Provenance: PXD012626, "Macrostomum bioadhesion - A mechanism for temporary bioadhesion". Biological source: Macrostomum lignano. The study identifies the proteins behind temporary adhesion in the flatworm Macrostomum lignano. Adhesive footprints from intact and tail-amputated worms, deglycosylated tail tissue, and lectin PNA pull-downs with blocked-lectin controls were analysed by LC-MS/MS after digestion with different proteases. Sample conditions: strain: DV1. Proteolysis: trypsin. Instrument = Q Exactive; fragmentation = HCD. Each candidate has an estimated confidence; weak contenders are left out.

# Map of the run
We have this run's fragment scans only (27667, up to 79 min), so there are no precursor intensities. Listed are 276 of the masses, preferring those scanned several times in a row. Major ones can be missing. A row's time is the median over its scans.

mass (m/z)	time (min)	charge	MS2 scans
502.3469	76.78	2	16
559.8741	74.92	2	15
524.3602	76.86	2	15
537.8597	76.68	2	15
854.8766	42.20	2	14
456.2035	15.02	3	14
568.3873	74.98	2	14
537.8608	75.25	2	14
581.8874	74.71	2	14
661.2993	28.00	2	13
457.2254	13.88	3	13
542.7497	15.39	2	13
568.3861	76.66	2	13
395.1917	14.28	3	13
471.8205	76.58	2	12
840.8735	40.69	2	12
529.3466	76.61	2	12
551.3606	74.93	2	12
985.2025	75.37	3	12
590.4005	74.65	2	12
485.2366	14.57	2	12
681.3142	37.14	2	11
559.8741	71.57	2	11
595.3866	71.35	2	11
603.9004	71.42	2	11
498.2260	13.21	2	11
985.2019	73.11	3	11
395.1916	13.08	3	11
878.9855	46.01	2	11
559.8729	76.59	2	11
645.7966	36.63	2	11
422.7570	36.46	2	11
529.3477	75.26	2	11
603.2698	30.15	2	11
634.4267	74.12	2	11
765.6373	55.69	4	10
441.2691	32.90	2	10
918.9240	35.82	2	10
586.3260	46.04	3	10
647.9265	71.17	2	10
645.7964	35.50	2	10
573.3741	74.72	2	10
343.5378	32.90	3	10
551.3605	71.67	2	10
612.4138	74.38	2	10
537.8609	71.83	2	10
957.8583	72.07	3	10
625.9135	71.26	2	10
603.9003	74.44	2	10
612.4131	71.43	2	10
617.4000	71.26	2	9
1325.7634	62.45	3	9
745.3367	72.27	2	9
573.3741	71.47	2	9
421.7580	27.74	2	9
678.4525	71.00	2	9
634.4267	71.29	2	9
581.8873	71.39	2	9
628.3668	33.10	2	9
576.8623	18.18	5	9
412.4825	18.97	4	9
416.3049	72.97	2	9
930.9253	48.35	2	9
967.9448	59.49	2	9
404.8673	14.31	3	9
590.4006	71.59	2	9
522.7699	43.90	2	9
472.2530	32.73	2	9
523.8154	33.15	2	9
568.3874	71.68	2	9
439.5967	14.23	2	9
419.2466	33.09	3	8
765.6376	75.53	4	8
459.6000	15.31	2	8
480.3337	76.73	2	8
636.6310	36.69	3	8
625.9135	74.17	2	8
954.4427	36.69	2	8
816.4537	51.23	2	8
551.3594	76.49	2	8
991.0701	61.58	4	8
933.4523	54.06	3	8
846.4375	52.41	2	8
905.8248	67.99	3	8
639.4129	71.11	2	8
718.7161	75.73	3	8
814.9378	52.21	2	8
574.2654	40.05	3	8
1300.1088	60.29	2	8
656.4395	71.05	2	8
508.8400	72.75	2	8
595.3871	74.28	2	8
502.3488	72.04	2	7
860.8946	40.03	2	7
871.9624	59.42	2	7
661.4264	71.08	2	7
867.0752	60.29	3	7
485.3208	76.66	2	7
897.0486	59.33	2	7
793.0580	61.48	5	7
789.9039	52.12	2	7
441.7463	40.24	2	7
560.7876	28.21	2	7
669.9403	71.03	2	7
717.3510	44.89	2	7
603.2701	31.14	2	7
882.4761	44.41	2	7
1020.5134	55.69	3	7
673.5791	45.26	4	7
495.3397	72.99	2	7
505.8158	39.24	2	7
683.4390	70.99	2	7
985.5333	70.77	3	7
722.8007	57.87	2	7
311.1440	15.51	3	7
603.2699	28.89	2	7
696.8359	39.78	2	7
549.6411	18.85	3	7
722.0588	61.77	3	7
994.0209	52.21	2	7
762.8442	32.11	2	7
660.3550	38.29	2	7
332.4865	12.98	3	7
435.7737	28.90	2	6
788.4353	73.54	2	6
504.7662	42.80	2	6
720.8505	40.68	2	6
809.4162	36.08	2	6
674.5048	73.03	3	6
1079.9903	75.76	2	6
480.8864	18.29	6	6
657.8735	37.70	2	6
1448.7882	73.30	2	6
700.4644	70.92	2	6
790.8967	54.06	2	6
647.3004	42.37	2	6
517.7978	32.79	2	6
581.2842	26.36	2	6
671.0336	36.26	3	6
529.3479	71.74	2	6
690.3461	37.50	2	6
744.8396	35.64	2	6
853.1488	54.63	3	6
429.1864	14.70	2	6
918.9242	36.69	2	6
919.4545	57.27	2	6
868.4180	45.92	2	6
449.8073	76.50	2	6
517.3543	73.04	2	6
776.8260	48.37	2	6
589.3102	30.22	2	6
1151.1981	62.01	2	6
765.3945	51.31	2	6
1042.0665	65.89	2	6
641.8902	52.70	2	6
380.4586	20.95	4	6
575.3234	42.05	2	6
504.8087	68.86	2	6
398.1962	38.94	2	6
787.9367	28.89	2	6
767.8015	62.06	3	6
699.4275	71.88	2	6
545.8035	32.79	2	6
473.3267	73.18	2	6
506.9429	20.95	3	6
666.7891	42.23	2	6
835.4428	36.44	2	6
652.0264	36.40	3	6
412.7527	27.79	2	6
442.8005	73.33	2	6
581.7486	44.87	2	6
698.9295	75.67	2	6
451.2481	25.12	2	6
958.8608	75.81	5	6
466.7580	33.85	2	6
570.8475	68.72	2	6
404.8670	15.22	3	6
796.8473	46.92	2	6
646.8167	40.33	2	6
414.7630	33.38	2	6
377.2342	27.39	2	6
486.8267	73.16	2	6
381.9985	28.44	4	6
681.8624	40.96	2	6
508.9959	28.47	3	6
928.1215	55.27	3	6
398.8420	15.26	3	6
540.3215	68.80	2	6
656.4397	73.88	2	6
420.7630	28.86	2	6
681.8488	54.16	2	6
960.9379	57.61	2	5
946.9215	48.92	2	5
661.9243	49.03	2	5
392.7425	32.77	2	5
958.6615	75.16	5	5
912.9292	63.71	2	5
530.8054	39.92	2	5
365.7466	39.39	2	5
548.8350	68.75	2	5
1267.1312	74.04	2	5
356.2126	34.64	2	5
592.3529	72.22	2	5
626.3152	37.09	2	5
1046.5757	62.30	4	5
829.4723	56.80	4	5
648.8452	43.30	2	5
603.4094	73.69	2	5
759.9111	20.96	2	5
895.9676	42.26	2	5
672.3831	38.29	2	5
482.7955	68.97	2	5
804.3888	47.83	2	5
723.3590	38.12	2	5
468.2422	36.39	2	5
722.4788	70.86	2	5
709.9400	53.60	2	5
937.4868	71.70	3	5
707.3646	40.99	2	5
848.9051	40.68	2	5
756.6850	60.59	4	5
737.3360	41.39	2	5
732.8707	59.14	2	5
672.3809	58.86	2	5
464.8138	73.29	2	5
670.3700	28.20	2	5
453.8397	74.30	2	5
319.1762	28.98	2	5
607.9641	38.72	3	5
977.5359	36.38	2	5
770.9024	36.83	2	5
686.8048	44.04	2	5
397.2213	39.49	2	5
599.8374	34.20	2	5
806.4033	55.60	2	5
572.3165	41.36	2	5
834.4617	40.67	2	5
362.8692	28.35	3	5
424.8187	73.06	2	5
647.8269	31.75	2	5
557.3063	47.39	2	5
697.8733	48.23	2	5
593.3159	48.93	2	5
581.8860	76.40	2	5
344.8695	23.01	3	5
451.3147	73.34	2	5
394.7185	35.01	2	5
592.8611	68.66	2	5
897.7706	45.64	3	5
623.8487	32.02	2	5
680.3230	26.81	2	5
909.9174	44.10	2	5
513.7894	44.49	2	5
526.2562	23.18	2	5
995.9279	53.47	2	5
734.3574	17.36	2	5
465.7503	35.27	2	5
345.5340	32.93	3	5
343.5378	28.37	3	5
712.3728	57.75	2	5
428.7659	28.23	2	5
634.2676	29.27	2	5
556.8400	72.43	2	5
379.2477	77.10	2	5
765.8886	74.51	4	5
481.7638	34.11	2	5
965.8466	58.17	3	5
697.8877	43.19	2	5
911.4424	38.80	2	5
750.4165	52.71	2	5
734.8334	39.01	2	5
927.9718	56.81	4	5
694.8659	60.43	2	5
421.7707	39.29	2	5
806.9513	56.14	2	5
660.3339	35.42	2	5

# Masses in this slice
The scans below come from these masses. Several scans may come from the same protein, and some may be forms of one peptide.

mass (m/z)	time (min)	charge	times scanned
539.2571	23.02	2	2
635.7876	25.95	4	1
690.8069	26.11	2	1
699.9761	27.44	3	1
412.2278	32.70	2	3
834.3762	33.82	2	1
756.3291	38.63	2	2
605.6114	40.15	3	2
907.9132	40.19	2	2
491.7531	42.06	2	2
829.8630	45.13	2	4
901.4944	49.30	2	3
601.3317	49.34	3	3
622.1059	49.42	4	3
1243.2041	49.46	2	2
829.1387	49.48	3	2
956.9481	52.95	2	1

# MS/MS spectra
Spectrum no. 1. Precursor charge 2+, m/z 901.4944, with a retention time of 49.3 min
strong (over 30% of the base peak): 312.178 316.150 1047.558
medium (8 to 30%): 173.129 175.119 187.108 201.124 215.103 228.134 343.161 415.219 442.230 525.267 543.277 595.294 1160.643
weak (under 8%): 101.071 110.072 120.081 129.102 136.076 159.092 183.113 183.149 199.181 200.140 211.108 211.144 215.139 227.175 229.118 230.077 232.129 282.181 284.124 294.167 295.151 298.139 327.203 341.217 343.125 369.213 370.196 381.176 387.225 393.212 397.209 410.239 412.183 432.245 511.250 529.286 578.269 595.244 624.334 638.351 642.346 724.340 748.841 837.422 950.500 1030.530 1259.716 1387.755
Potential peptides: {"SIDVQVLPLLEPADHR": 0.99}
Protein: Ig-like domain-containing protein (A0A1I8I158)
Peak assignments: Imm-Q = 101.071; Imm-H = 110.072; a2 = 173.129; y1 = 175.119; b2-H2O = 183.113; int LP-CO = 183.149; int DV-CO = 187.108; int LL-CO = 199.181; int VQ-CO = 200.140; b2 = 201.124; int LP = 211.144; int DV = 215.103; int LL = 227.175; int VQ = 228.134; int ID = 229.118; int PAD = 284.124; y2-H2O = 294.167; y2-NH3 = 295.151; b3-H2O = 298.139; y2 = 312.178; b3 = 316.150; int VQV = 327.203; int QVL = 341.217; int DVQ = 343.161; a4 = 387.225; b4-H2O = 397.209; b4 = 415.219; int DVQV = 442.230; b5-H2O = 525.267; b5 = 543.277; y5-NH3 = 578.269; y5 = 595.294; b6-H2O = 624.334; b6 = 642.346; y6 = 724.340; y7 = 837.422; y8 = 950.500; y9-NH3 = 1030.530; y9 = 1047.558; y10 = 1160.643; y11 = 1259.716

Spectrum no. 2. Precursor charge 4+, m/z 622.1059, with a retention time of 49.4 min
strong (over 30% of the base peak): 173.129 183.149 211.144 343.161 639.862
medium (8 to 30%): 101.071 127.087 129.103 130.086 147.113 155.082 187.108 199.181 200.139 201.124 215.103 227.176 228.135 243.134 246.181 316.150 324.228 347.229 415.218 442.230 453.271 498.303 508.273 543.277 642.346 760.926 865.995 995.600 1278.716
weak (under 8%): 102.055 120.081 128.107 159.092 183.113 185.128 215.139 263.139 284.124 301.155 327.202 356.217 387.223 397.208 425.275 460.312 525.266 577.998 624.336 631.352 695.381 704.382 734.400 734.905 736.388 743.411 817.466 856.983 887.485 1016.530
Against scan 1, this peptide measures about 683.42 Da heavier. The peaks in common include that scan's b2, b3, b4, b5 and b6. Shifted by that mass: scan 1's y2 to 995.600 (y8 here), y5 to 1278.716 (y11 here).
Potential peptides: {"SIDVQVLPLLEPADHREIITVK": 0.99}
Protein: Ig-like domain-containing protein (A0A1I8I158)
Peak assignments: Imm-Q = 101.071; Imm-E = 102.055; y1-H2O = 129.103; y1-NH3 = 130.086; y1 = 147.113; a2 = 173.129; b2-H2O = 183.113; int LP-CO = 183.149; int DV-CO = 187.108; int LL-CO = 199.181; int VQ-CO = 200.139; b2 = 201.124; int LP = 211.144; int DV = 215.103; int IT = 215.139; int LL = 227.176; int VQ = 228.135; int LE = 243.134; y2 = 246.181; int PAD = 284.124; b3 = 316.150; int LPL = 324.228; int VQV = 327.202; int DVQ = 343.161; y3 = 347.229; int LLE = 356.217; a4 = 387.223; b4-H2O = 397.208; b4 = 415.218; int DVQV = 442.230; int PLLE = 453.271; y4 = 460.312; y8²⁺ = 498.303; b5-H2O = 525.266; b5 = 543.277; b6-H2O = 624.336; y11-NH3²⁺ = 631.352; y11²⁺ = 639.862; b6 = 642.346; y12-H2O²⁺ = 695.381; y12²⁺ = 704.382; y13²⁺ = 760.926; y14²⁺ = 817.466; y15-H2O²⁺ = 856.983; y15²⁺ = 865.995; y8 = 995.600; y11 = 1278.716

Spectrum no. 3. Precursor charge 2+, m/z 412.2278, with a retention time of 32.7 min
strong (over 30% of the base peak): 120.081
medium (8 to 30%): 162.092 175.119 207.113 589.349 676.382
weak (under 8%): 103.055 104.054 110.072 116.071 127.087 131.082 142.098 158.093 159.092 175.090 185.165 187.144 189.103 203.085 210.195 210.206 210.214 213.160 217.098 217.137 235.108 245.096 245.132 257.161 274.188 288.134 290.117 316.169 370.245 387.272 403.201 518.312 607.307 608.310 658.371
Potential peptides: {"FSAMLVR": 0.99}
Protein: Ig-like domain-containing protein (A0A1I8I158)
Peak assignments: Imm-M = 104.054; Imm-F = 120.081; y1-NH3 = 158.093; int AM-CO = 175.090; y1 = 175.119; int LV-CO = 185.165; int AM = 203.085; a2 = 207.113; int LV = 213.160; b2-H2O = 217.098; int ML-CO = 217.137; b2 = 235.108; int ML = 245.132; y2-NH3 = 257.161; y2 = 274.188; b3-H2O = 288.134; int SAM = 290.117; int AML = 316.169; y3-NH3 = 370.245; y3 = 387.272; int SAML = 403.201; y4 = 518.312; y5 = 589.349; y6-H2O = 658.371; y6 = 676.382

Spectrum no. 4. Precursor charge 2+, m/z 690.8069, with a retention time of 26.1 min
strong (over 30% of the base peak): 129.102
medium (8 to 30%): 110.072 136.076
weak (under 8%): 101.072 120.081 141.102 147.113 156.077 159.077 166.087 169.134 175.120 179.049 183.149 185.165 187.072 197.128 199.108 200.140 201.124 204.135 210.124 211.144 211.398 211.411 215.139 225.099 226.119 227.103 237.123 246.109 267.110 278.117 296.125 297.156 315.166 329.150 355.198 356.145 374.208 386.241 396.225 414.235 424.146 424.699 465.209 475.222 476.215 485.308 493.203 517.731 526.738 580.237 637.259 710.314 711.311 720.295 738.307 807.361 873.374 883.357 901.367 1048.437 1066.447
Potential peptides: {"DAKPEEHSGTYF": 0.99}
Protein: Ig-like domain-containing protein (A0A1I8I158)
Peak assignments: Imm-H = 110.072; Imm-F = 120.081; Imm-Y = 136.076; a2 = 159.077; y1 = 166.087; b2 = 187.072; int SGT = 246.109; b3-H2O = 297.156; b3 = 315.166; y2 = 329.150; int KPE = 355.198; int PEE = 356.145; b9²⁺ = 476.215; int PEEH = 493.203; b10-H2O²⁺ = 517.731; b10²⁺ = 526.738; int PEEHS = 580.237; int PEEHSG = 637.259; y6 = 711.311; b7 = 807.361; y9-H2O = 1048.437; y9 = 1066.447

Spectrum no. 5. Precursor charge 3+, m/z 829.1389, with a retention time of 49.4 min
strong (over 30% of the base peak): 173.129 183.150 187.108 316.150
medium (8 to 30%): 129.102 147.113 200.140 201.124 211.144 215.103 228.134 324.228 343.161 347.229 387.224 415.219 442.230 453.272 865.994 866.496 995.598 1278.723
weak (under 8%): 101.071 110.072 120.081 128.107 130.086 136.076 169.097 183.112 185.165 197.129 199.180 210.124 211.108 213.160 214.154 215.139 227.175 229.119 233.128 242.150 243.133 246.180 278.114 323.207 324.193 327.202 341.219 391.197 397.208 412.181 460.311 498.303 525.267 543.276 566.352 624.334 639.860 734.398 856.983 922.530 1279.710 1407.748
The same neutral mass as scan 2, in a different charge state and at about the same time. Recurring here: scan 2's y2, y3, y4, y8, y8²⁺, y11, y11²⁺ and y15²⁺.
Potential peptides: {"SIDVQVLPLLEPADHREIITVK": 0.99}
Protein: Ig-like domain-containing protein (A0A1I8I158)
Peak assignments: Imm-Q = 101.071; Imm-H = 110.072; y1-H2O = 129.102; y1-NH3 = 130.086; y1 = 147.113; int PA = 169.097; a2 = 173.129; b2-H2O = 183.112; int LP-CO = 183.150; int VL-CO = 185.165; int DV-CO = 187.108; int IT-H2O = 197.129; int LL-CO = 199.180; int VQ-CO = 200.140; b2 = 201.124; int LP = 211.144; int VL = 213.160; int DV = 215.103; int IT = 215.139; int LL = 227.175; int VQ = 228.134; int ID = 229.119; int LE = 243.133; y2 = 246.180; b3 = 316.150; int LPL = 324.228; int VQV = 327.202; int QVL = 341.219; int DVQ = 343.161; y3 = 347.229; a4 = 387.224; b4-H2O = 397.208; b4 = 415.219; int DVQV = 442.230; int PLLE = 453.272; y4 = 460.311; y8²⁺ = 498.303; b5-H2O = 525.267; b5 = 543.276; b6-H2O = 624.334; y11²⁺ = 639.860; y15-H2O²⁺ = 856.983; y15²⁺ = 865.994; y15²⁺ isotope = 866.496; y16²⁺ = 922.530; y8 = 995.598; y11 = 1278.723; y12 = 1407.748

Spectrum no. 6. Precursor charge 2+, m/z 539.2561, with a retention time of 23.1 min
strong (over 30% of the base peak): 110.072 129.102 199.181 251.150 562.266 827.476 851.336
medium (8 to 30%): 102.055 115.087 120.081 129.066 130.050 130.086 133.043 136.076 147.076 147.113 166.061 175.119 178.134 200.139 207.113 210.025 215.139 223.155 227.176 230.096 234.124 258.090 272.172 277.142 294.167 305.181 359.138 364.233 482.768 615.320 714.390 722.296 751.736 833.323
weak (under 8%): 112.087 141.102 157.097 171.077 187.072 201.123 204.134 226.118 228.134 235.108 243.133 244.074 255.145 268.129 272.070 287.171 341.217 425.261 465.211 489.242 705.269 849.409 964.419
Potential peptides: {"LLEC(cam)PC(cam)TGK": 0.99}
Protein: Ig-like domain-containing protein (A0A1I8I158)
Peak assignments: Imm-E = 102.055; y1-H2O = 129.102; y1-NH3 = 130.086; Imm-C(cam) = 133.043; y1 = 147.113; a2 = 199.181; y2 = 204.134; b2 = 227.176; y3-H2O = 287.171; y3 = 305.181; int PC(cam)T = 359.138; y4 = 465.211; y5 = 562.266; y6-NH3 = 705.269; y6 = 722.296; y7-H2O = 833.323; y7 = 851.336; y8 = 964.419

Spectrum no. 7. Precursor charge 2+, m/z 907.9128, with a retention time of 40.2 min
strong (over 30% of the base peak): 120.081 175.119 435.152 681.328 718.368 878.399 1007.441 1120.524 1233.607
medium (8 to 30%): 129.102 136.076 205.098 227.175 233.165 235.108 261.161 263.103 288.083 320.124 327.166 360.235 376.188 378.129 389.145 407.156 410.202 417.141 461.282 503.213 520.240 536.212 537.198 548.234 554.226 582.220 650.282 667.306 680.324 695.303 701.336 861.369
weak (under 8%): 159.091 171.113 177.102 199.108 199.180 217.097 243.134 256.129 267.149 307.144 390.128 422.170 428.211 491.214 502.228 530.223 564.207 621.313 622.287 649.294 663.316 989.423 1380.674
Potential peptides: {"FGDDFLLEC(cam)PC(cam)TGKR": 0.99}
Protein: Ig-like domain-containing protein (A0A1I8I158)
Peak assignments: Imm-F = 120.081; y1 = 175.119; a2 = 177.102; int LL-CO = 199.180; b2 = 205.098; int LL = 227.175; int FL-CO = 233.165; int DF-CO = 235.108; int LE = 243.134; int FL = 261.161; int DF = 263.103; int GDD = 288.083; b3 = 320.124; y3 = 360.235; int DFL = 376.188; int DDF = 378.129; a4 = 407.156; b4-H2O = 417.141; b4 = 435.152; y4 = 461.282; int DDFL = 491.214; a5 = 554.226; b5-H2O = 564.207; b5 = 582.220; y5 = 621.313; a6 = 667.306; b6 = 695.303; y6-NH3 = 701.336; y6 = 718.368; y7-NH3 = 861.369; y7 = 878.399; y8-H2O = 989.423; y8 = 1007.441; y9 = 1120.524; y10 = 1233.607; y11 = 1380.674

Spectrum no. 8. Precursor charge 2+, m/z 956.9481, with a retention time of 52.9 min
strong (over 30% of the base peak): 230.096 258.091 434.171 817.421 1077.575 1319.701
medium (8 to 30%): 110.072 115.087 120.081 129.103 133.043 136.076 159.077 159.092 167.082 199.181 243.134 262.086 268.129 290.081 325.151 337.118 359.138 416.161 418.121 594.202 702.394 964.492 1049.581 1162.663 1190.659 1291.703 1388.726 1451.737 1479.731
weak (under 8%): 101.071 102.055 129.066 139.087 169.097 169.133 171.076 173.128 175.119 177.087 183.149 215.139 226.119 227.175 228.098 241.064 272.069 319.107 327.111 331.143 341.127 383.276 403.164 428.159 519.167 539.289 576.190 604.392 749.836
Potential peptides: {"IIRFGDDFLLEC(cam)PC(cam)TG": 0.99}
Protein: Ig-like domain-containing protein (A0A1I8I158)
Peak assignments: Imm-E = 102.055; Imm-F = 120.081; Imm-C(cam) = 133.043; y2-H2O = 159.077; y2 = 177.087; a2 = 199.181; int LE-CO = 215.139; b2 = 227.175; int C(cam)P-CO = 230.096; int LE = 243.134; int C(cam)P = 258.091; int C(cam)T = 262.086; int EC(cam)-H2O = 272.069; int EC(cam) = 290.081; y3-H2O = 319.107; y3 = 337.118; int PC(cam)T-H2O = 341.127; int PC(cam)T = 359.138; b3 = 383.276; int LEC(cam) = 403.164; y4-H2O = 416.161; int C(cam)PC(cam) = 418.121; y4 = 434.171; int C(cam)PC(cam)T = 519.167; b9²⁺ = 539.289; y5-H2O = 576.190; y5 = 594.202; b6 = 702.394; b7 = 817.421; b8 = 964.492; a9 = 1049.581; b9 = 1077.575; a10 = 1162.663; b10 = 1190.659; a11 = 1291.703; b11 = 1319.701; a12 = 1451.737; b12 = 1479.731

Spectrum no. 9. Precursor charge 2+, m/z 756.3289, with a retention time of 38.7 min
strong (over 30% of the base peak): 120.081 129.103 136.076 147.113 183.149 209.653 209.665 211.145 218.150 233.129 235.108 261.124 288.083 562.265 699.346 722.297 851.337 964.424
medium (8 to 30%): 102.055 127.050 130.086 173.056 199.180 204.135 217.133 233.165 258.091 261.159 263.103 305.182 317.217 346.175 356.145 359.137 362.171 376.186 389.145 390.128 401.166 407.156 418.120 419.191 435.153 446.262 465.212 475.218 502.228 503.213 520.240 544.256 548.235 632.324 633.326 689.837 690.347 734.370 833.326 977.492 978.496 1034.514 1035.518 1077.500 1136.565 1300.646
Compared with scan 6, the neutral mass is about 434.15 Da heavier. Shared peaks include scan 6's y1, y2, y3, y4, y5, y6, y7 and y8.
Potential peptides: {"GDDFLLEC(cam)PC(cam)TGK": 0.99}
Protein: Ig-like domain-containing protein (A0A1I8I158)
Peak assignments: Imm-E = 102.055; Imm-F = 120.081; y1-H2O = 129.103; y1-NH3 = 130.086; y1 = 147.113; b2 = 173.056; y2 = 204.135; b3 = 288.083; y3 = 305.182; int PC(cam)T = 359.137; int DFL = 376.186; a4 = 407.156; int C(cam)PC(cam) = 418.120; b4 = 435.153; y4 = 465.212; a5 = 520.240; y5-H2O = 544.256; b5 = 548.235; y5 = 562.265; y6 = 722.297; y7-H2O = 833.326; y7 = 851.337; y8 = 964.424; y9 = 1077.500

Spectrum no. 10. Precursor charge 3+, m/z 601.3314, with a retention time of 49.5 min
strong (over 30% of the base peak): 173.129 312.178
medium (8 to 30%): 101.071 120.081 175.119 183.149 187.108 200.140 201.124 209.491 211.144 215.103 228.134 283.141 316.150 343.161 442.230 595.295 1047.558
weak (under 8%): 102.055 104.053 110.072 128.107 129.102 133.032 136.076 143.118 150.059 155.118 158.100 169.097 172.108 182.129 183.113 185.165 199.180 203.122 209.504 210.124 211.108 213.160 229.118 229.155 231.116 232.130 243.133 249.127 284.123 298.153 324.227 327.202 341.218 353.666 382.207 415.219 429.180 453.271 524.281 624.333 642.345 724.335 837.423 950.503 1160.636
The same neutral mass as scan 1, in a different charge state and at about the same time. Recurring here: scan 1's y1, y2, y5, y6, y7, y8, y9 and y10.
Potential peptides: {"SIDVQVLPLLEPADHR": 0.99}
Protein: Ig-like domain-containing protein (A0A1I8I158)
Peak assignments: Imm-Q = 101.071; Imm-E = 102.055; Imm-H = 110.072; int PA = 169.097; a2 = 173.129; y1 = 175.119; b2-H2O = 183.113; int LP-CO = 183.149; int VL-CO = 185.165; int DV-CO = 187.108; int VQ-CO = 200.140; b2 = 201.124; int LP = 211.144; int VL = 213.160; int DV = 215.103; int VQ = 228.134; int ID = 229.118; int LE = 243.133; int PAD = 284.123; y5²⁺ = 298.153; y2 = 312.178; b3 = 316.150; int LPL = 324.227; int VQV = 327.202; int QVL = 341.218; int DVQ = 343.161; y6-H2O²⁺ = 353.666; b4 = 415.219; int DVQV = 442.230; int PLLE = 453.271; y9²⁺ = 524.281; y5 = 595.295; b6-H2O = 624.333; b6 = 642.345; y6 = 724.335; y7 = 837.423; y8 = 950.503; y9 = 1047.558; y10 = 1160.636

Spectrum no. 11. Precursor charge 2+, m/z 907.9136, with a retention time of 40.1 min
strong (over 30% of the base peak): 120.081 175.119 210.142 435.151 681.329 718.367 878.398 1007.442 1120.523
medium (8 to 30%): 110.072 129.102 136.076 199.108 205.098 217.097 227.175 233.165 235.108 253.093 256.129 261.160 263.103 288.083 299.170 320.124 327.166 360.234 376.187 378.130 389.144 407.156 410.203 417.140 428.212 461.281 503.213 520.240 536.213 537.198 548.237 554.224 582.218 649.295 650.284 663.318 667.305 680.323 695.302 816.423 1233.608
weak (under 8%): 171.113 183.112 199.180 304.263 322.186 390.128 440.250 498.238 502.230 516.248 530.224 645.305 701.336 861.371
The same precursor as scan 7 and at about the same time. The peaks in common include scan 7's y1, y3, y4, y6, y7, y8, y9 and y10.
Potential peptides: {"FGDDFLLEC(cam)PC(cam)TGKR": 0.99}
Protein: Ig-like domain-containing protein (A0A1I8I158)
Peak assignments: Imm-F = 120.081; y1 = 175.119; int LL-CO = 199.180; b2 = 205.098; int LL = 227.175; int FL-CO = 233.165; int DF-CO = 235.108; int FL = 261.160; int DF = 263.103; int GDD = 288.083; b3 = 320.124; y3 = 360.234; int DFL = 376.187; int DDF = 378.130; a4 = 407.156; b4-H2O = 417.140; b4 = 435.151; y4 = 461.281; int LLEC(cam) = 516.248; a5 = 554.224; b5 = 582.218; a6 = 667.305; b6 = 695.302; y6-NH3 = 701.336; y6 = 718.367; y7-NH3 = 861.371; y7 = 878.398; y8 = 1007.442; y9 = 1120.523; y10 = 1233.608

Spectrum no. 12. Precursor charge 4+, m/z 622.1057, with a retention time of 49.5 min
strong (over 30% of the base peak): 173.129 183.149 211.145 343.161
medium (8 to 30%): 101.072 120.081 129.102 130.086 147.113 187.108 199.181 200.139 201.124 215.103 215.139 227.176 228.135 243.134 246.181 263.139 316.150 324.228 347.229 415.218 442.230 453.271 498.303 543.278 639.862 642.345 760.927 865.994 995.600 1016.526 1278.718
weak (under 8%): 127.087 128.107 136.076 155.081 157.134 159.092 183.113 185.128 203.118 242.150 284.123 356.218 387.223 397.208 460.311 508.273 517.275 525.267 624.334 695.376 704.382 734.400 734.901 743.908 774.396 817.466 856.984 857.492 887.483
The same precursor as scan 2 and at about the same time. Shared peaks include scan 2's y8, y8²⁺, y11, y11²⁺, y12²⁺, y13²⁺, y14²⁺ and y15²⁺.
Potential peptides: {"SIDVQVLPLLEPADHREIITVK": 0.99}
Protein: Ig-like domain-containing protein (A0A1I8I158)
Peak assignments: Imm-Q = 101.072; y1-H2O = 129.102; y1-NH3 = 130.086; y1 = 147.113; a2 = 173.129; b2-H2O = 183.113; int LP-CO = 183.149; int DV-CO = 187.108; int LL-CO = 199.181; int VQ-CO = 200.139; b2 = 201.124; int LP = 211.145; int DV = 215.103; int IT = 215.139; int LL = 227.176; int VQ = 228.135; int LE = 243.134; y2 = 246.181; int PAD = 284.123; b3 = 316.150; int LPL = 324.228; int DVQ = 343.161; y3 = 347.229; int LLE = 356.218; a4 = 387.223; b4-H2O = 397.208; b4 = 415.218; int DVQV = 442.230; int PLLE = 453.271; y4 = 460.311; y8²⁺ = 498.303; b5-H2O = 525.267; b5 = 543.278; b6-H2O = 624.334; y11²⁺ = 639.862; b6 = 642.345; y12-H2O²⁺ = 695.376; y12²⁺ = 704.382; y13²⁺ = 760.927; y14²⁺ = 817.466; y15-H2O²⁺ = 856.984; y15-H2O²⁺ isotope = 857.492; y15²⁺ = 865.994; y8 = 995.600; y11 = 1278.718

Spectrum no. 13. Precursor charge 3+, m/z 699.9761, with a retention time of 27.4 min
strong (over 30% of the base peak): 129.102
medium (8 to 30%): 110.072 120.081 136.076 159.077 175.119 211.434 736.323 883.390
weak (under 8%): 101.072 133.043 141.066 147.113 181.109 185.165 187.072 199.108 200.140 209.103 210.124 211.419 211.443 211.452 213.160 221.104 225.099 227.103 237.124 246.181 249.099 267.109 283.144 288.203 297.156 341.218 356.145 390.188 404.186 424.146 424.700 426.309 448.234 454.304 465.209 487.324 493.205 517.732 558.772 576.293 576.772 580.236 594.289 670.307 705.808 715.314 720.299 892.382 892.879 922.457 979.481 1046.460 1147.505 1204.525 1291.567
Against scan 4, the neutral mass is about 717.31 Da heavier. Shared peaks include that scan's b2. Moved by the same mass: scan 4's y1 to 883.390 (y6 here), y2 to 1046.460 (y7 here).
Potential peptides: {"DAKPEEHSGTYFC(cam)QC(cam)IR": 0.99}
Protein: Ig-like domain-containing protein (A0A1I8I158)
Peak assignments: Imm-Q = 101.072; Imm-H = 110.072; Imm-F = 120.081; Imm-C(cam) = 133.043; Imm-Y = 136.076; a2 = 159.077; y1 = 175.119; b2 = 187.072; y2 = 288.203; b3-H2O = 297.156; int PEE = 356.145; b7²⁺ = 404.186; y3 = 448.234; int PEEH = 493.205; b10-H2O²⁺ = 517.732; y4 = 576.293; int PEEHS = 580.236; b6 = 670.307; y11-H2O²⁺ = 705.808; y5 = 736.323; y6 = 883.390; y14²⁺ = 892.382; y14²⁺ isotope = 892.879; y7 = 1046.460; y8 = 1147.505; y9 = 1204.525; y10 = 1291.567

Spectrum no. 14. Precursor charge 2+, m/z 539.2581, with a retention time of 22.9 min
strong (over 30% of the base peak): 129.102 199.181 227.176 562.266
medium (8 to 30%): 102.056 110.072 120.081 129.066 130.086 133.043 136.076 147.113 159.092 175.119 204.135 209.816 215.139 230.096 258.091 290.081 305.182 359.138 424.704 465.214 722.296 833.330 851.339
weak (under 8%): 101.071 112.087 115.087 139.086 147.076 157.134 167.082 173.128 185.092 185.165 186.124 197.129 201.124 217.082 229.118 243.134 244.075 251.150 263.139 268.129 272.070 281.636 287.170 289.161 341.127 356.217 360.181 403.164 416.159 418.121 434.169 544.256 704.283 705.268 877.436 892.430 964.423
The same precursor as scan 6 and at about the same time. Shared peaks include that scan's y1, y2, y3, y4, y5, y6, y7 and y8.
Potential peptides: {"LLEC(cam)PC(cam)TGK": 0.99}
Protein: Ig-like domain-containing protein (A0A1I8I158)
Peak assignments: Imm-E = 102.056; y1-H2O = 129.102; y1-NH3 = 130.086; Imm-C(cam) = 133.043; y1 = 147.113; y2-H2O = 186.124; a2 = 199.181; y2 = 204.135; int LE-CO = 215.139; b2 = 227.176; int C(cam)P-CO = 230.096; int LE = 243.134; int C(cam)P = 258.091; int EC(cam)-H2O = 272.070; y5²⁺ = 281.636; y3-H2O = 287.170; int EC(cam) = 290.081; y3 = 305.182; int PC(cam)T-H2O = 341.127; b3 = 356.217; int PC(cam)T = 359.138; int LEC(cam) = 403.164; int PC(cam)TG = 416.159; int C(cam)PC(cam) = 418.121; y4 = 465.214; y5-H2O = 544.256; y5 = 562.266; y6-H2O = 704.283; y6-NH3 = 705.268; y6 = 722.296; y7-H2O = 833.330; y7 = 851.339; y8 = 964.423

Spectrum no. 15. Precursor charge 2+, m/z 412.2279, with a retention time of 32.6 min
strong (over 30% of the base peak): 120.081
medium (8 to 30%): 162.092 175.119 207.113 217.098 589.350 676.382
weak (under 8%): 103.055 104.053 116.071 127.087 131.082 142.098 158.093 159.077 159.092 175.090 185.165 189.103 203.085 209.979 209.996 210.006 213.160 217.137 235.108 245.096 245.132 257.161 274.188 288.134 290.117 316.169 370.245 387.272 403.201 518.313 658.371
Same precursor as scan 3 and at about the same time. The peaks in common include scan 3's b2, y1, y2, y3, y4, y5 and y6.
Potential peptides: {"FSAMLVR": 0.99}
Protein: Ig-like domain-containing protein (A0A1I8I158)
Peak assignments: Imm-M = 104.053; Imm-F = 120.081; int SA-CO = 131.082; y1-NH3 = 158.093; int SA = 159.077; int AM-CO = 175.090; y1 = 175.119; int LV-CO = 185.165; int AM = 203.085; a2 = 207.113; int LV = 213.160; b2-H2O = 217.098; int ML-CO = 217.137; b2 = 235.108; int ML = 245.132; y2-NH3 = 257.161; y2 = 274.188; b3-H2O = 288.134; int SAM = 290.117; int AML = 316.169; y3-NH3 = 370.245; y3 = 387.272; int SAML = 403.201; y4 = 518.313; y5 = 589.350; y6-H2O = 658.371; y6 = 676.382

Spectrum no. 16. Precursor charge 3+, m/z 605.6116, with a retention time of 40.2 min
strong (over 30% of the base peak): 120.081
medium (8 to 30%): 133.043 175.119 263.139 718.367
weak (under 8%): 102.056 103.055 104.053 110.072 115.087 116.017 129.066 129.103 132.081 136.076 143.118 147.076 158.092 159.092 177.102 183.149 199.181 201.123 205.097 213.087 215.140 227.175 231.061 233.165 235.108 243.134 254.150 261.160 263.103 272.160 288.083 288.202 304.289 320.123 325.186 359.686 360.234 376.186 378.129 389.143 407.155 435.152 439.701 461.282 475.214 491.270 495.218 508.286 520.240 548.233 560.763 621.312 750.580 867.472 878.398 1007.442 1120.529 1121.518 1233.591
Same neutral mass as scan 11, at another charge and at about the same time. Recurring here: that scan's y1, y3, y4, y6, y7, y8, y9 and y10.
Potential peptides: {"FGDDFLLEC(cam)PC(cam)TGKR": 0.99}
Protein: Ig-like domain-containing protein (A0A1I8I158)
Peak assignments: Imm-E = 102.056; Imm-F = 120.081; Imm-C(cam) = 133.043; y1-NH3 = 158.092; y1 = 175.119; a2 = 177.102; int LL-CO = 199.181; b2 = 205.097; int LE-CO = 215.140; int LL = 227.175; int DD = 231.061; int FL-CO = 233.165; int DF-CO = 235.108; int LE = 243.134; int FL = 261.160; int DF = 263.103; int GDD = 288.083; b3 = 320.123; y6²⁺ = 359.686; y3 = 360.234; int DFL = 376.186; int DDF = 378.129; a4 = 407.155; b4 = 435.152; y7²⁺ = 439.701; y4 = 461.282; y8-H2O²⁺ = 495.218; y9²⁺ = 560.763; y5 = 621.312; y6 = 718.367; y7 = 878.398; y8 = 1007.442; y9 = 1120.529; y10 = 1233.591

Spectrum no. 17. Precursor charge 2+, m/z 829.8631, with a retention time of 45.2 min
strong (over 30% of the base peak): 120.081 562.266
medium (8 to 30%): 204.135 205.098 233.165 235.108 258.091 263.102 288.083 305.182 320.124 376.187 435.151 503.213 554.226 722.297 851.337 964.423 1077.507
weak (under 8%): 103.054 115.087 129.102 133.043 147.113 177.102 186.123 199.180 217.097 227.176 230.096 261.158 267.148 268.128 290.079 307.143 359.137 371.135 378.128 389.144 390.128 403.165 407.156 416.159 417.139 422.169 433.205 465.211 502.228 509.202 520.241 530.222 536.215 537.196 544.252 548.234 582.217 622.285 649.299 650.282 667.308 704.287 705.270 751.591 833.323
Compared with scan 9, this peptide measures about 147.07 Da heavier. Recurring here: scan 9's y2, y3, y4, y5, y6, y7, y8 and y9. Shifted by that mass: scan 9's b2 to 320.124 (b3 here), b3 to 435.151 (b4 here), b4 to 582.217 (b5 here).
Potential peptides: {"FGDDFLLEC(cam)PC(cam)TGK": 0.99}
Protein: Ig-like domain-containing protein (A0A1I8I158)
Peak assignments: Imm-F = 120.081; y1-H2O = 129.102; Imm-C(cam) = 133.043; y1 = 147.113; a2 = 177.102; y2-H2O = 186.123; int LL-CO = 199.180; y2 = 204.135; b2 = 205.098; int LL = 227.176; int C(cam)P-CO = 230.096; int FL-CO = 233.165; int DF-CO = 235.108; int C(cam)P = 258.091; int FL = 261.158; int DF = 263.102; int GDD = 288.083; int EC(cam) = 290.079; y3 = 305.182; b3 = 320.124; int PC(cam)T = 359.137; int DFL = 376.187; int DDF = 378.128; int LEC(cam) = 403.165; a4 = 407.156; int PC(cam)TG = 416.159; b4-H2O = 417.139; b4 = 435.151; y4 = 465.211; y5-H2O = 544.252; a5 = 554.226; y5 = 562.266; b5 = 582.217; y6-H2O = 704.287; y6-NH3 = 705.270; y6 = 722.297; y7-H2O = 833.323; y7 = 851.337; y8 = 964.423; y9 = 1077.507

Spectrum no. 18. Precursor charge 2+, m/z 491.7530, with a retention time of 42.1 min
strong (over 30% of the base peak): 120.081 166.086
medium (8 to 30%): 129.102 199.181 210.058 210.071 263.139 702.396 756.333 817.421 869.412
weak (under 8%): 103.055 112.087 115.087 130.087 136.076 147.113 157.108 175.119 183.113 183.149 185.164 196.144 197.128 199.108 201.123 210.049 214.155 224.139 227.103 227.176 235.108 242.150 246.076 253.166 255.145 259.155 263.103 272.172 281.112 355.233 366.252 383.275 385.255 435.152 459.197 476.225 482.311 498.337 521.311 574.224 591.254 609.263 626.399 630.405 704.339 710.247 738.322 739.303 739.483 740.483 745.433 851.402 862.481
Against scan 8, this peptide measures about 930.39 Da lighter. Shared peaks include scan 8's b2, b3, b6 and b7.
Potential peptides: {"IIRFGDDF": 0.95}
Protein: Ig-like domain-containing protein (A0A1I8I158)
Peak assignments: Imm-R-NH3 = 112.087; Imm-F = 120.081; y1 = 166.086; a2 = 199.181; b2 = 227.176; y2-H2O = 263.103; y2 = 281.112; b3-NH3 = 366.252; b3 = 383.275; y4-H2O = 435.152; int RFGD = 476.225; b6 = 702.396; y6-H2O = 738.322; y6-NH3 = 739.303; y6 = 756.333; b7 = 817.421; y7-H2O = 851.402; y7 = 869.412

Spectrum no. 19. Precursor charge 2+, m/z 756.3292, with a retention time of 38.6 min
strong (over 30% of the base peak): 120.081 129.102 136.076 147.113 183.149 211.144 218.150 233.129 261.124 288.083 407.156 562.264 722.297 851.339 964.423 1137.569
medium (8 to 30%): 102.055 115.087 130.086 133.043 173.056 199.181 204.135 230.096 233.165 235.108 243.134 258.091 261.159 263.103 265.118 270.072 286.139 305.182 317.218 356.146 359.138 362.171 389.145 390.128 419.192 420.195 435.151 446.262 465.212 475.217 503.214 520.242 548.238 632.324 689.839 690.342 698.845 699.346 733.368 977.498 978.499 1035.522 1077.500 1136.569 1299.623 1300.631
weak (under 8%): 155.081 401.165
The same precursor as scan 9 and at about the same time. Recurring here: that scan's y2, y3, y4, y5, y6, y7, y8 and y9.
Potential peptides: {"GDDFLLEC(cam)PC(cam)TGK": 0.99}
Protein: Ig-like domain-containing protein (A0A1I8I158)
Peak assignments: Imm-E = 102.055; Imm-F = 120.081; y1-H2O = 129.102; y1-NH3 = 130.086; Imm-C(cam) = 133.043; y1 = 147.113; b2 = 173.056; y2 = 204.135; b3-H2O = 270.072; b3 = 288.083; y3 = 305.182; int PC(cam)T = 359.138; a4 = 407.156; b4 = 435.151; y4 = 465.212; a5 = 520.242; b5 = 548.238; y5 = 562.264; y6 = 722.297; y7 = 851.339; y8 = 964.423; y9 = 1077.500

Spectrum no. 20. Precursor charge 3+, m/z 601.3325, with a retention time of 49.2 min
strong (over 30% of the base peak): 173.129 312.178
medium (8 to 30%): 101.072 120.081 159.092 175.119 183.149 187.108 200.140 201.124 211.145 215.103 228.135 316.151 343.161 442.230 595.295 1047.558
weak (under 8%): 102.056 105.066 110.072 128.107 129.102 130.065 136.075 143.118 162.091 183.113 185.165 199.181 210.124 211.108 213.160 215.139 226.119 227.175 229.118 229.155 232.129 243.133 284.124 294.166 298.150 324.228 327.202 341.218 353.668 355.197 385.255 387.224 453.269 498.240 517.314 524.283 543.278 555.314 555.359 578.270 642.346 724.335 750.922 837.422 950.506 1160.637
Same neutral mass as scan 1, at another charge and at about the same time. The peaks in common include that scan's y1, y2, y5, y6, y7, y8, y9 and y10.
Potential peptides: {"SIDVQVLPLLEPADHR": 0.99}
Protein: Ig-like domain-containing protein (A0A1I8I158)
Peak assignments: Imm-Q = 101.072; Imm-E = 102.056; Imm-H = 110.072; a2 = 173.129; y1 = 175.119; b2-H2O = 183.113; int LP-CO = 183.149; int VL-CO = 185.165; int DV-CO = 187.108; int LL-CO = 199.181; int VQ-CO = 200.140; b2 = 201.124; int LP = 211.145; int VL = 213.160; int DV = 215.103; int LE-CO = 215.139; int LL = 227.175; int VQ = 228.135; int ID = 229.118; int LE = 243.133; int PAD = 284.124; y2-H2O = 294.166; y5²⁺ = 298.150; y2 = 312.178; b3 = 316.151; int LPL = 324.228; int VQV = 327.202; int QVL = 341.218; int DVQ = 343.161; y6-H2O²⁺ = 353.668; int DVQV = 442.230; int PLLE = 453.269; y4 = 498.240; y9²⁺ = 524.283; b5 = 543.278; y5-NH3 = 578.270; y5 = 595.295; b6 = 642.346; y6 = 724.335; y7 = 837.422; y8 = 950.506; y9 = 1047.558; y10 = 1160.637

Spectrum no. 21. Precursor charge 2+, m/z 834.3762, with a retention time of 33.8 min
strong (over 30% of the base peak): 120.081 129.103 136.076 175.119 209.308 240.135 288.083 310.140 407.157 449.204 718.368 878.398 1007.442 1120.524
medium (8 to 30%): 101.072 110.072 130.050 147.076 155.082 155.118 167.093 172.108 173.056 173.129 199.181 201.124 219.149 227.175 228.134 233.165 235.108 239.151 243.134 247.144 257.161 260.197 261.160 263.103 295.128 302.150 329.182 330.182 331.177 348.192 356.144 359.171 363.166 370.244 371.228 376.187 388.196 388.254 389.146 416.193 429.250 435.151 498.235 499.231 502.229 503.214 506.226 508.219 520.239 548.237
Compared with scan 7, this peptide measures about 147.07 Da lighter. Shared peaks include scan 7's y1, y6, y7, y8 and y9. Shifted by that mass: scan 7's b3 to 173.056 (b2 here), b4 to 288.083 (b3 here), b5 to 435.151 (b4 here), b6 to 548.237 (b5 here).
Potential peptides: {"GDDFLLEC(cam)PC(cam)TGKR": 0.99}
Protein: Ig-like domain-containing protein (A0A1I8I158)
Peak assignments: Imm-F = 120.081; b2 = 173.056; y1 = 175.119; b3 = 288.083; int DFL = 376.187; a4 = 407.157; b4 = 435.151; a5 = 520.239; b5 = 548.237; y6 = 718.368; y7 = 878.398; y8 = 1007.442; y9 = 1120.524

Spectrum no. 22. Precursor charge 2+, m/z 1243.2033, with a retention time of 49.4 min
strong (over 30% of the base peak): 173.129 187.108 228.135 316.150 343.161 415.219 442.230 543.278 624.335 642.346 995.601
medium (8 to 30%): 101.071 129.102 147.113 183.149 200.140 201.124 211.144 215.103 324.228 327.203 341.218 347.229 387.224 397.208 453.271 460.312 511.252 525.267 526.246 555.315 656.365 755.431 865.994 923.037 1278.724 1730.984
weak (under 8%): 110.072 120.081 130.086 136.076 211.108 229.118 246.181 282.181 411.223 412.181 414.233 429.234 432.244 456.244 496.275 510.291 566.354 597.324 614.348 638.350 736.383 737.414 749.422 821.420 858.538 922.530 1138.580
Same neutral mass as scan 12, in a different charge state and at about the same time. The peaks in common include that scan's b6, y1, y2, y3, y4, y8, y11 and y15²⁺.
Potential peptides: {"SIDVQVLPLLEPADHREIITVK": 0.99}
Protein: Ig-like domain-containing protein (A0A1I8I158)
Peak assignments: Imm-Q = 101.071; Imm-H = 110.072; y1-H2O = 129.102; y1-NH3 = 130.086; y1 = 147.113; a2 = 173.129; int LP-CO = 183.149; int DV-CO = 187.108; int VQ-CO = 200.140; b2 = 201.124; int LP = 211.144; int DV = 215.103; int VQ = 228.135; int ID = 229.118; y2 = 246.181; b3 = 316.150; int LPL = 324.228; int VQV = 327.203; int QVL = 341.218; int DVQ = 343.161; y3 = 347.229; a4 = 387.224; b4-H2O = 397.208; int LEPA = 411.223; b4 = 415.219; int DVQV = 442.230; int PLLE = 453.271; int IDVQ = 456.244; y4 = 460.312; b5-H2O = 525.267; b5-NH3 = 526.246; b5 = 543.278; a6 = 614.348; b6-H2O = 624.335; b6 = 642.346; b7-H2O = 737.414; b7 = 755.431; y7 = 858.538; y15²⁺ = 865.994; y16²⁺ = 922.530; y16²⁺ isotope = 923.037; y8 = 995.601; y11 = 1278.724; y15 = 1730.984

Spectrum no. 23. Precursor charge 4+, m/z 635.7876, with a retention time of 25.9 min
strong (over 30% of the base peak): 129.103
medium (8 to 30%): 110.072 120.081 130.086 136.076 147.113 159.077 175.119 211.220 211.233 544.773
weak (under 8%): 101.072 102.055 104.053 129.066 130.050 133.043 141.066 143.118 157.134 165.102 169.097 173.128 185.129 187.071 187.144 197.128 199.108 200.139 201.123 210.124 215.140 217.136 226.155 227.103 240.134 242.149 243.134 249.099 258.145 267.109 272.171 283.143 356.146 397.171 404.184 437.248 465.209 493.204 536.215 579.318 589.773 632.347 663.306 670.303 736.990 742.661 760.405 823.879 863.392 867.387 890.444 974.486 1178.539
Compared with scan 13, the neutral mass is about 442.21 Da heavier. Shared peaks include scan 13's b2, b6 and b7²⁺. Shifted by that mass: that scan's y3 to 890.444 (y7 here), y5 to 1178.539 (y9 here).
Potential peptides: {"DAKPEEHSGTYFC(cam)QC(cam)IRGQEK": 0.90}
Protein: Ig-like domain-containing protein (A0A1I8I158)
Peak assignments: Imm-Q = 101.072; Imm-E = 102.055; Imm-H = 110.072; Imm-F = 120.081; y1-H2O = 129.103; y1-NH3 = 130.086; Imm-C(cam) = 133.043; Imm-Y = 136.076; y1 = 147.113; a2 = 159.077; b2 = 187.071; y2-H2O = 258.145; int PEE = 356.146; b7²⁺ = 404.184; int PEEH = 493.204; y9²⁺ = 589.773; y10²⁺ = 663.306; b6 = 670.303; y18³⁺ = 742.661; y13²⁺ = 823.879; y14²⁺ = 867.387; y7 = 890.444; y9 = 1178.539

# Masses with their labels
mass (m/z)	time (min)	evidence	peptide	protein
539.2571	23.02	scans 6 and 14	LLEC(cam)PC(cam)TGK	Ig-like domain-containing protein (A0A1I8I158)
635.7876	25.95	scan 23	DAKPEEHSGTYFC(cam)QC(cam)IRGQEK	Ig-like domain-containing protein (A0A1I8I158)
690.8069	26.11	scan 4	DAKPEEHSGTYF	Ig-like domain-containing protein (A0A1I8I158)
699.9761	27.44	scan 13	DAKPEEHSGTYFC(cam)QC(cam)IR	Ig-like domain-containing protein (A0A1I8I158)
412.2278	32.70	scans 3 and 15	FSAMLVR	Ig-like domain-containing protein (A0A1I8I158)
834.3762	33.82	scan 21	GDDFLLEC(cam)PC(cam)TGKR	Ig-like domain-containing protein (A0A1I8I158)
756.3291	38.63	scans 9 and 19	GDDFLLEC(cam)PC(cam)TGK	Ig-like domain-containing protein (A0A1I8I158)
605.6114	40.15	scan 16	FGDDFLLEC(cam)PC(cam)TGKR	Ig-like domain-containing protein (A0A1I8I158)
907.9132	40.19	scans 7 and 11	FGDDFLLEC(cam)PC(cam)TGKR	Ig-like domain-containing protein (A0A1I8I158)
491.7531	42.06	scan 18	IIRFGDDF	Ig-like domain-containing protein (A0A1I8I158)
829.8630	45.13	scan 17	FGDDFLLEC(cam)PC(cam)TGK	Ig-like domain-containing protein (A0A1I8I158)
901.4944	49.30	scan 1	SIDVQVLPLLEPADHR	Ig-like domain-containing protein (A0A1I8I158)
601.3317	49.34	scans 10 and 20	SIDVQVLPLLEPADHR	Ig-like domain-containing protein (A0A1I8I158)
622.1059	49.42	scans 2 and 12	SIDVQVLPLLEPADHREIITVK	Ig-like domain-containing protein (A0A1I8I158)
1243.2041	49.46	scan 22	SIDVQVLPLLEPADHREIITVK	Ig-like domain-containing protein (A0A1I8I158)
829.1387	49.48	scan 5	SIDVQVLPLLEPADHREIITVK	Ig-like domain-containing protein (A0A1I8I158)
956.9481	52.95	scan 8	IIRFGDDFLLEC(cam)PC(cam)TG	Ig-like domain-containing protein (A0A1I8I158)

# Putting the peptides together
- Scans 1, 2, 3, 4, 5, 6, 7, 8, 9, 10, 11, 12, 13, 14, 15, 16, 17, 18, 19, 20, 21, 22 and 23: 13 peptides of Ig-like domain-containing protein (A0A1I8I158). These scans cover residues 466-483, 512-539 and 544-565 of its 1248 residues.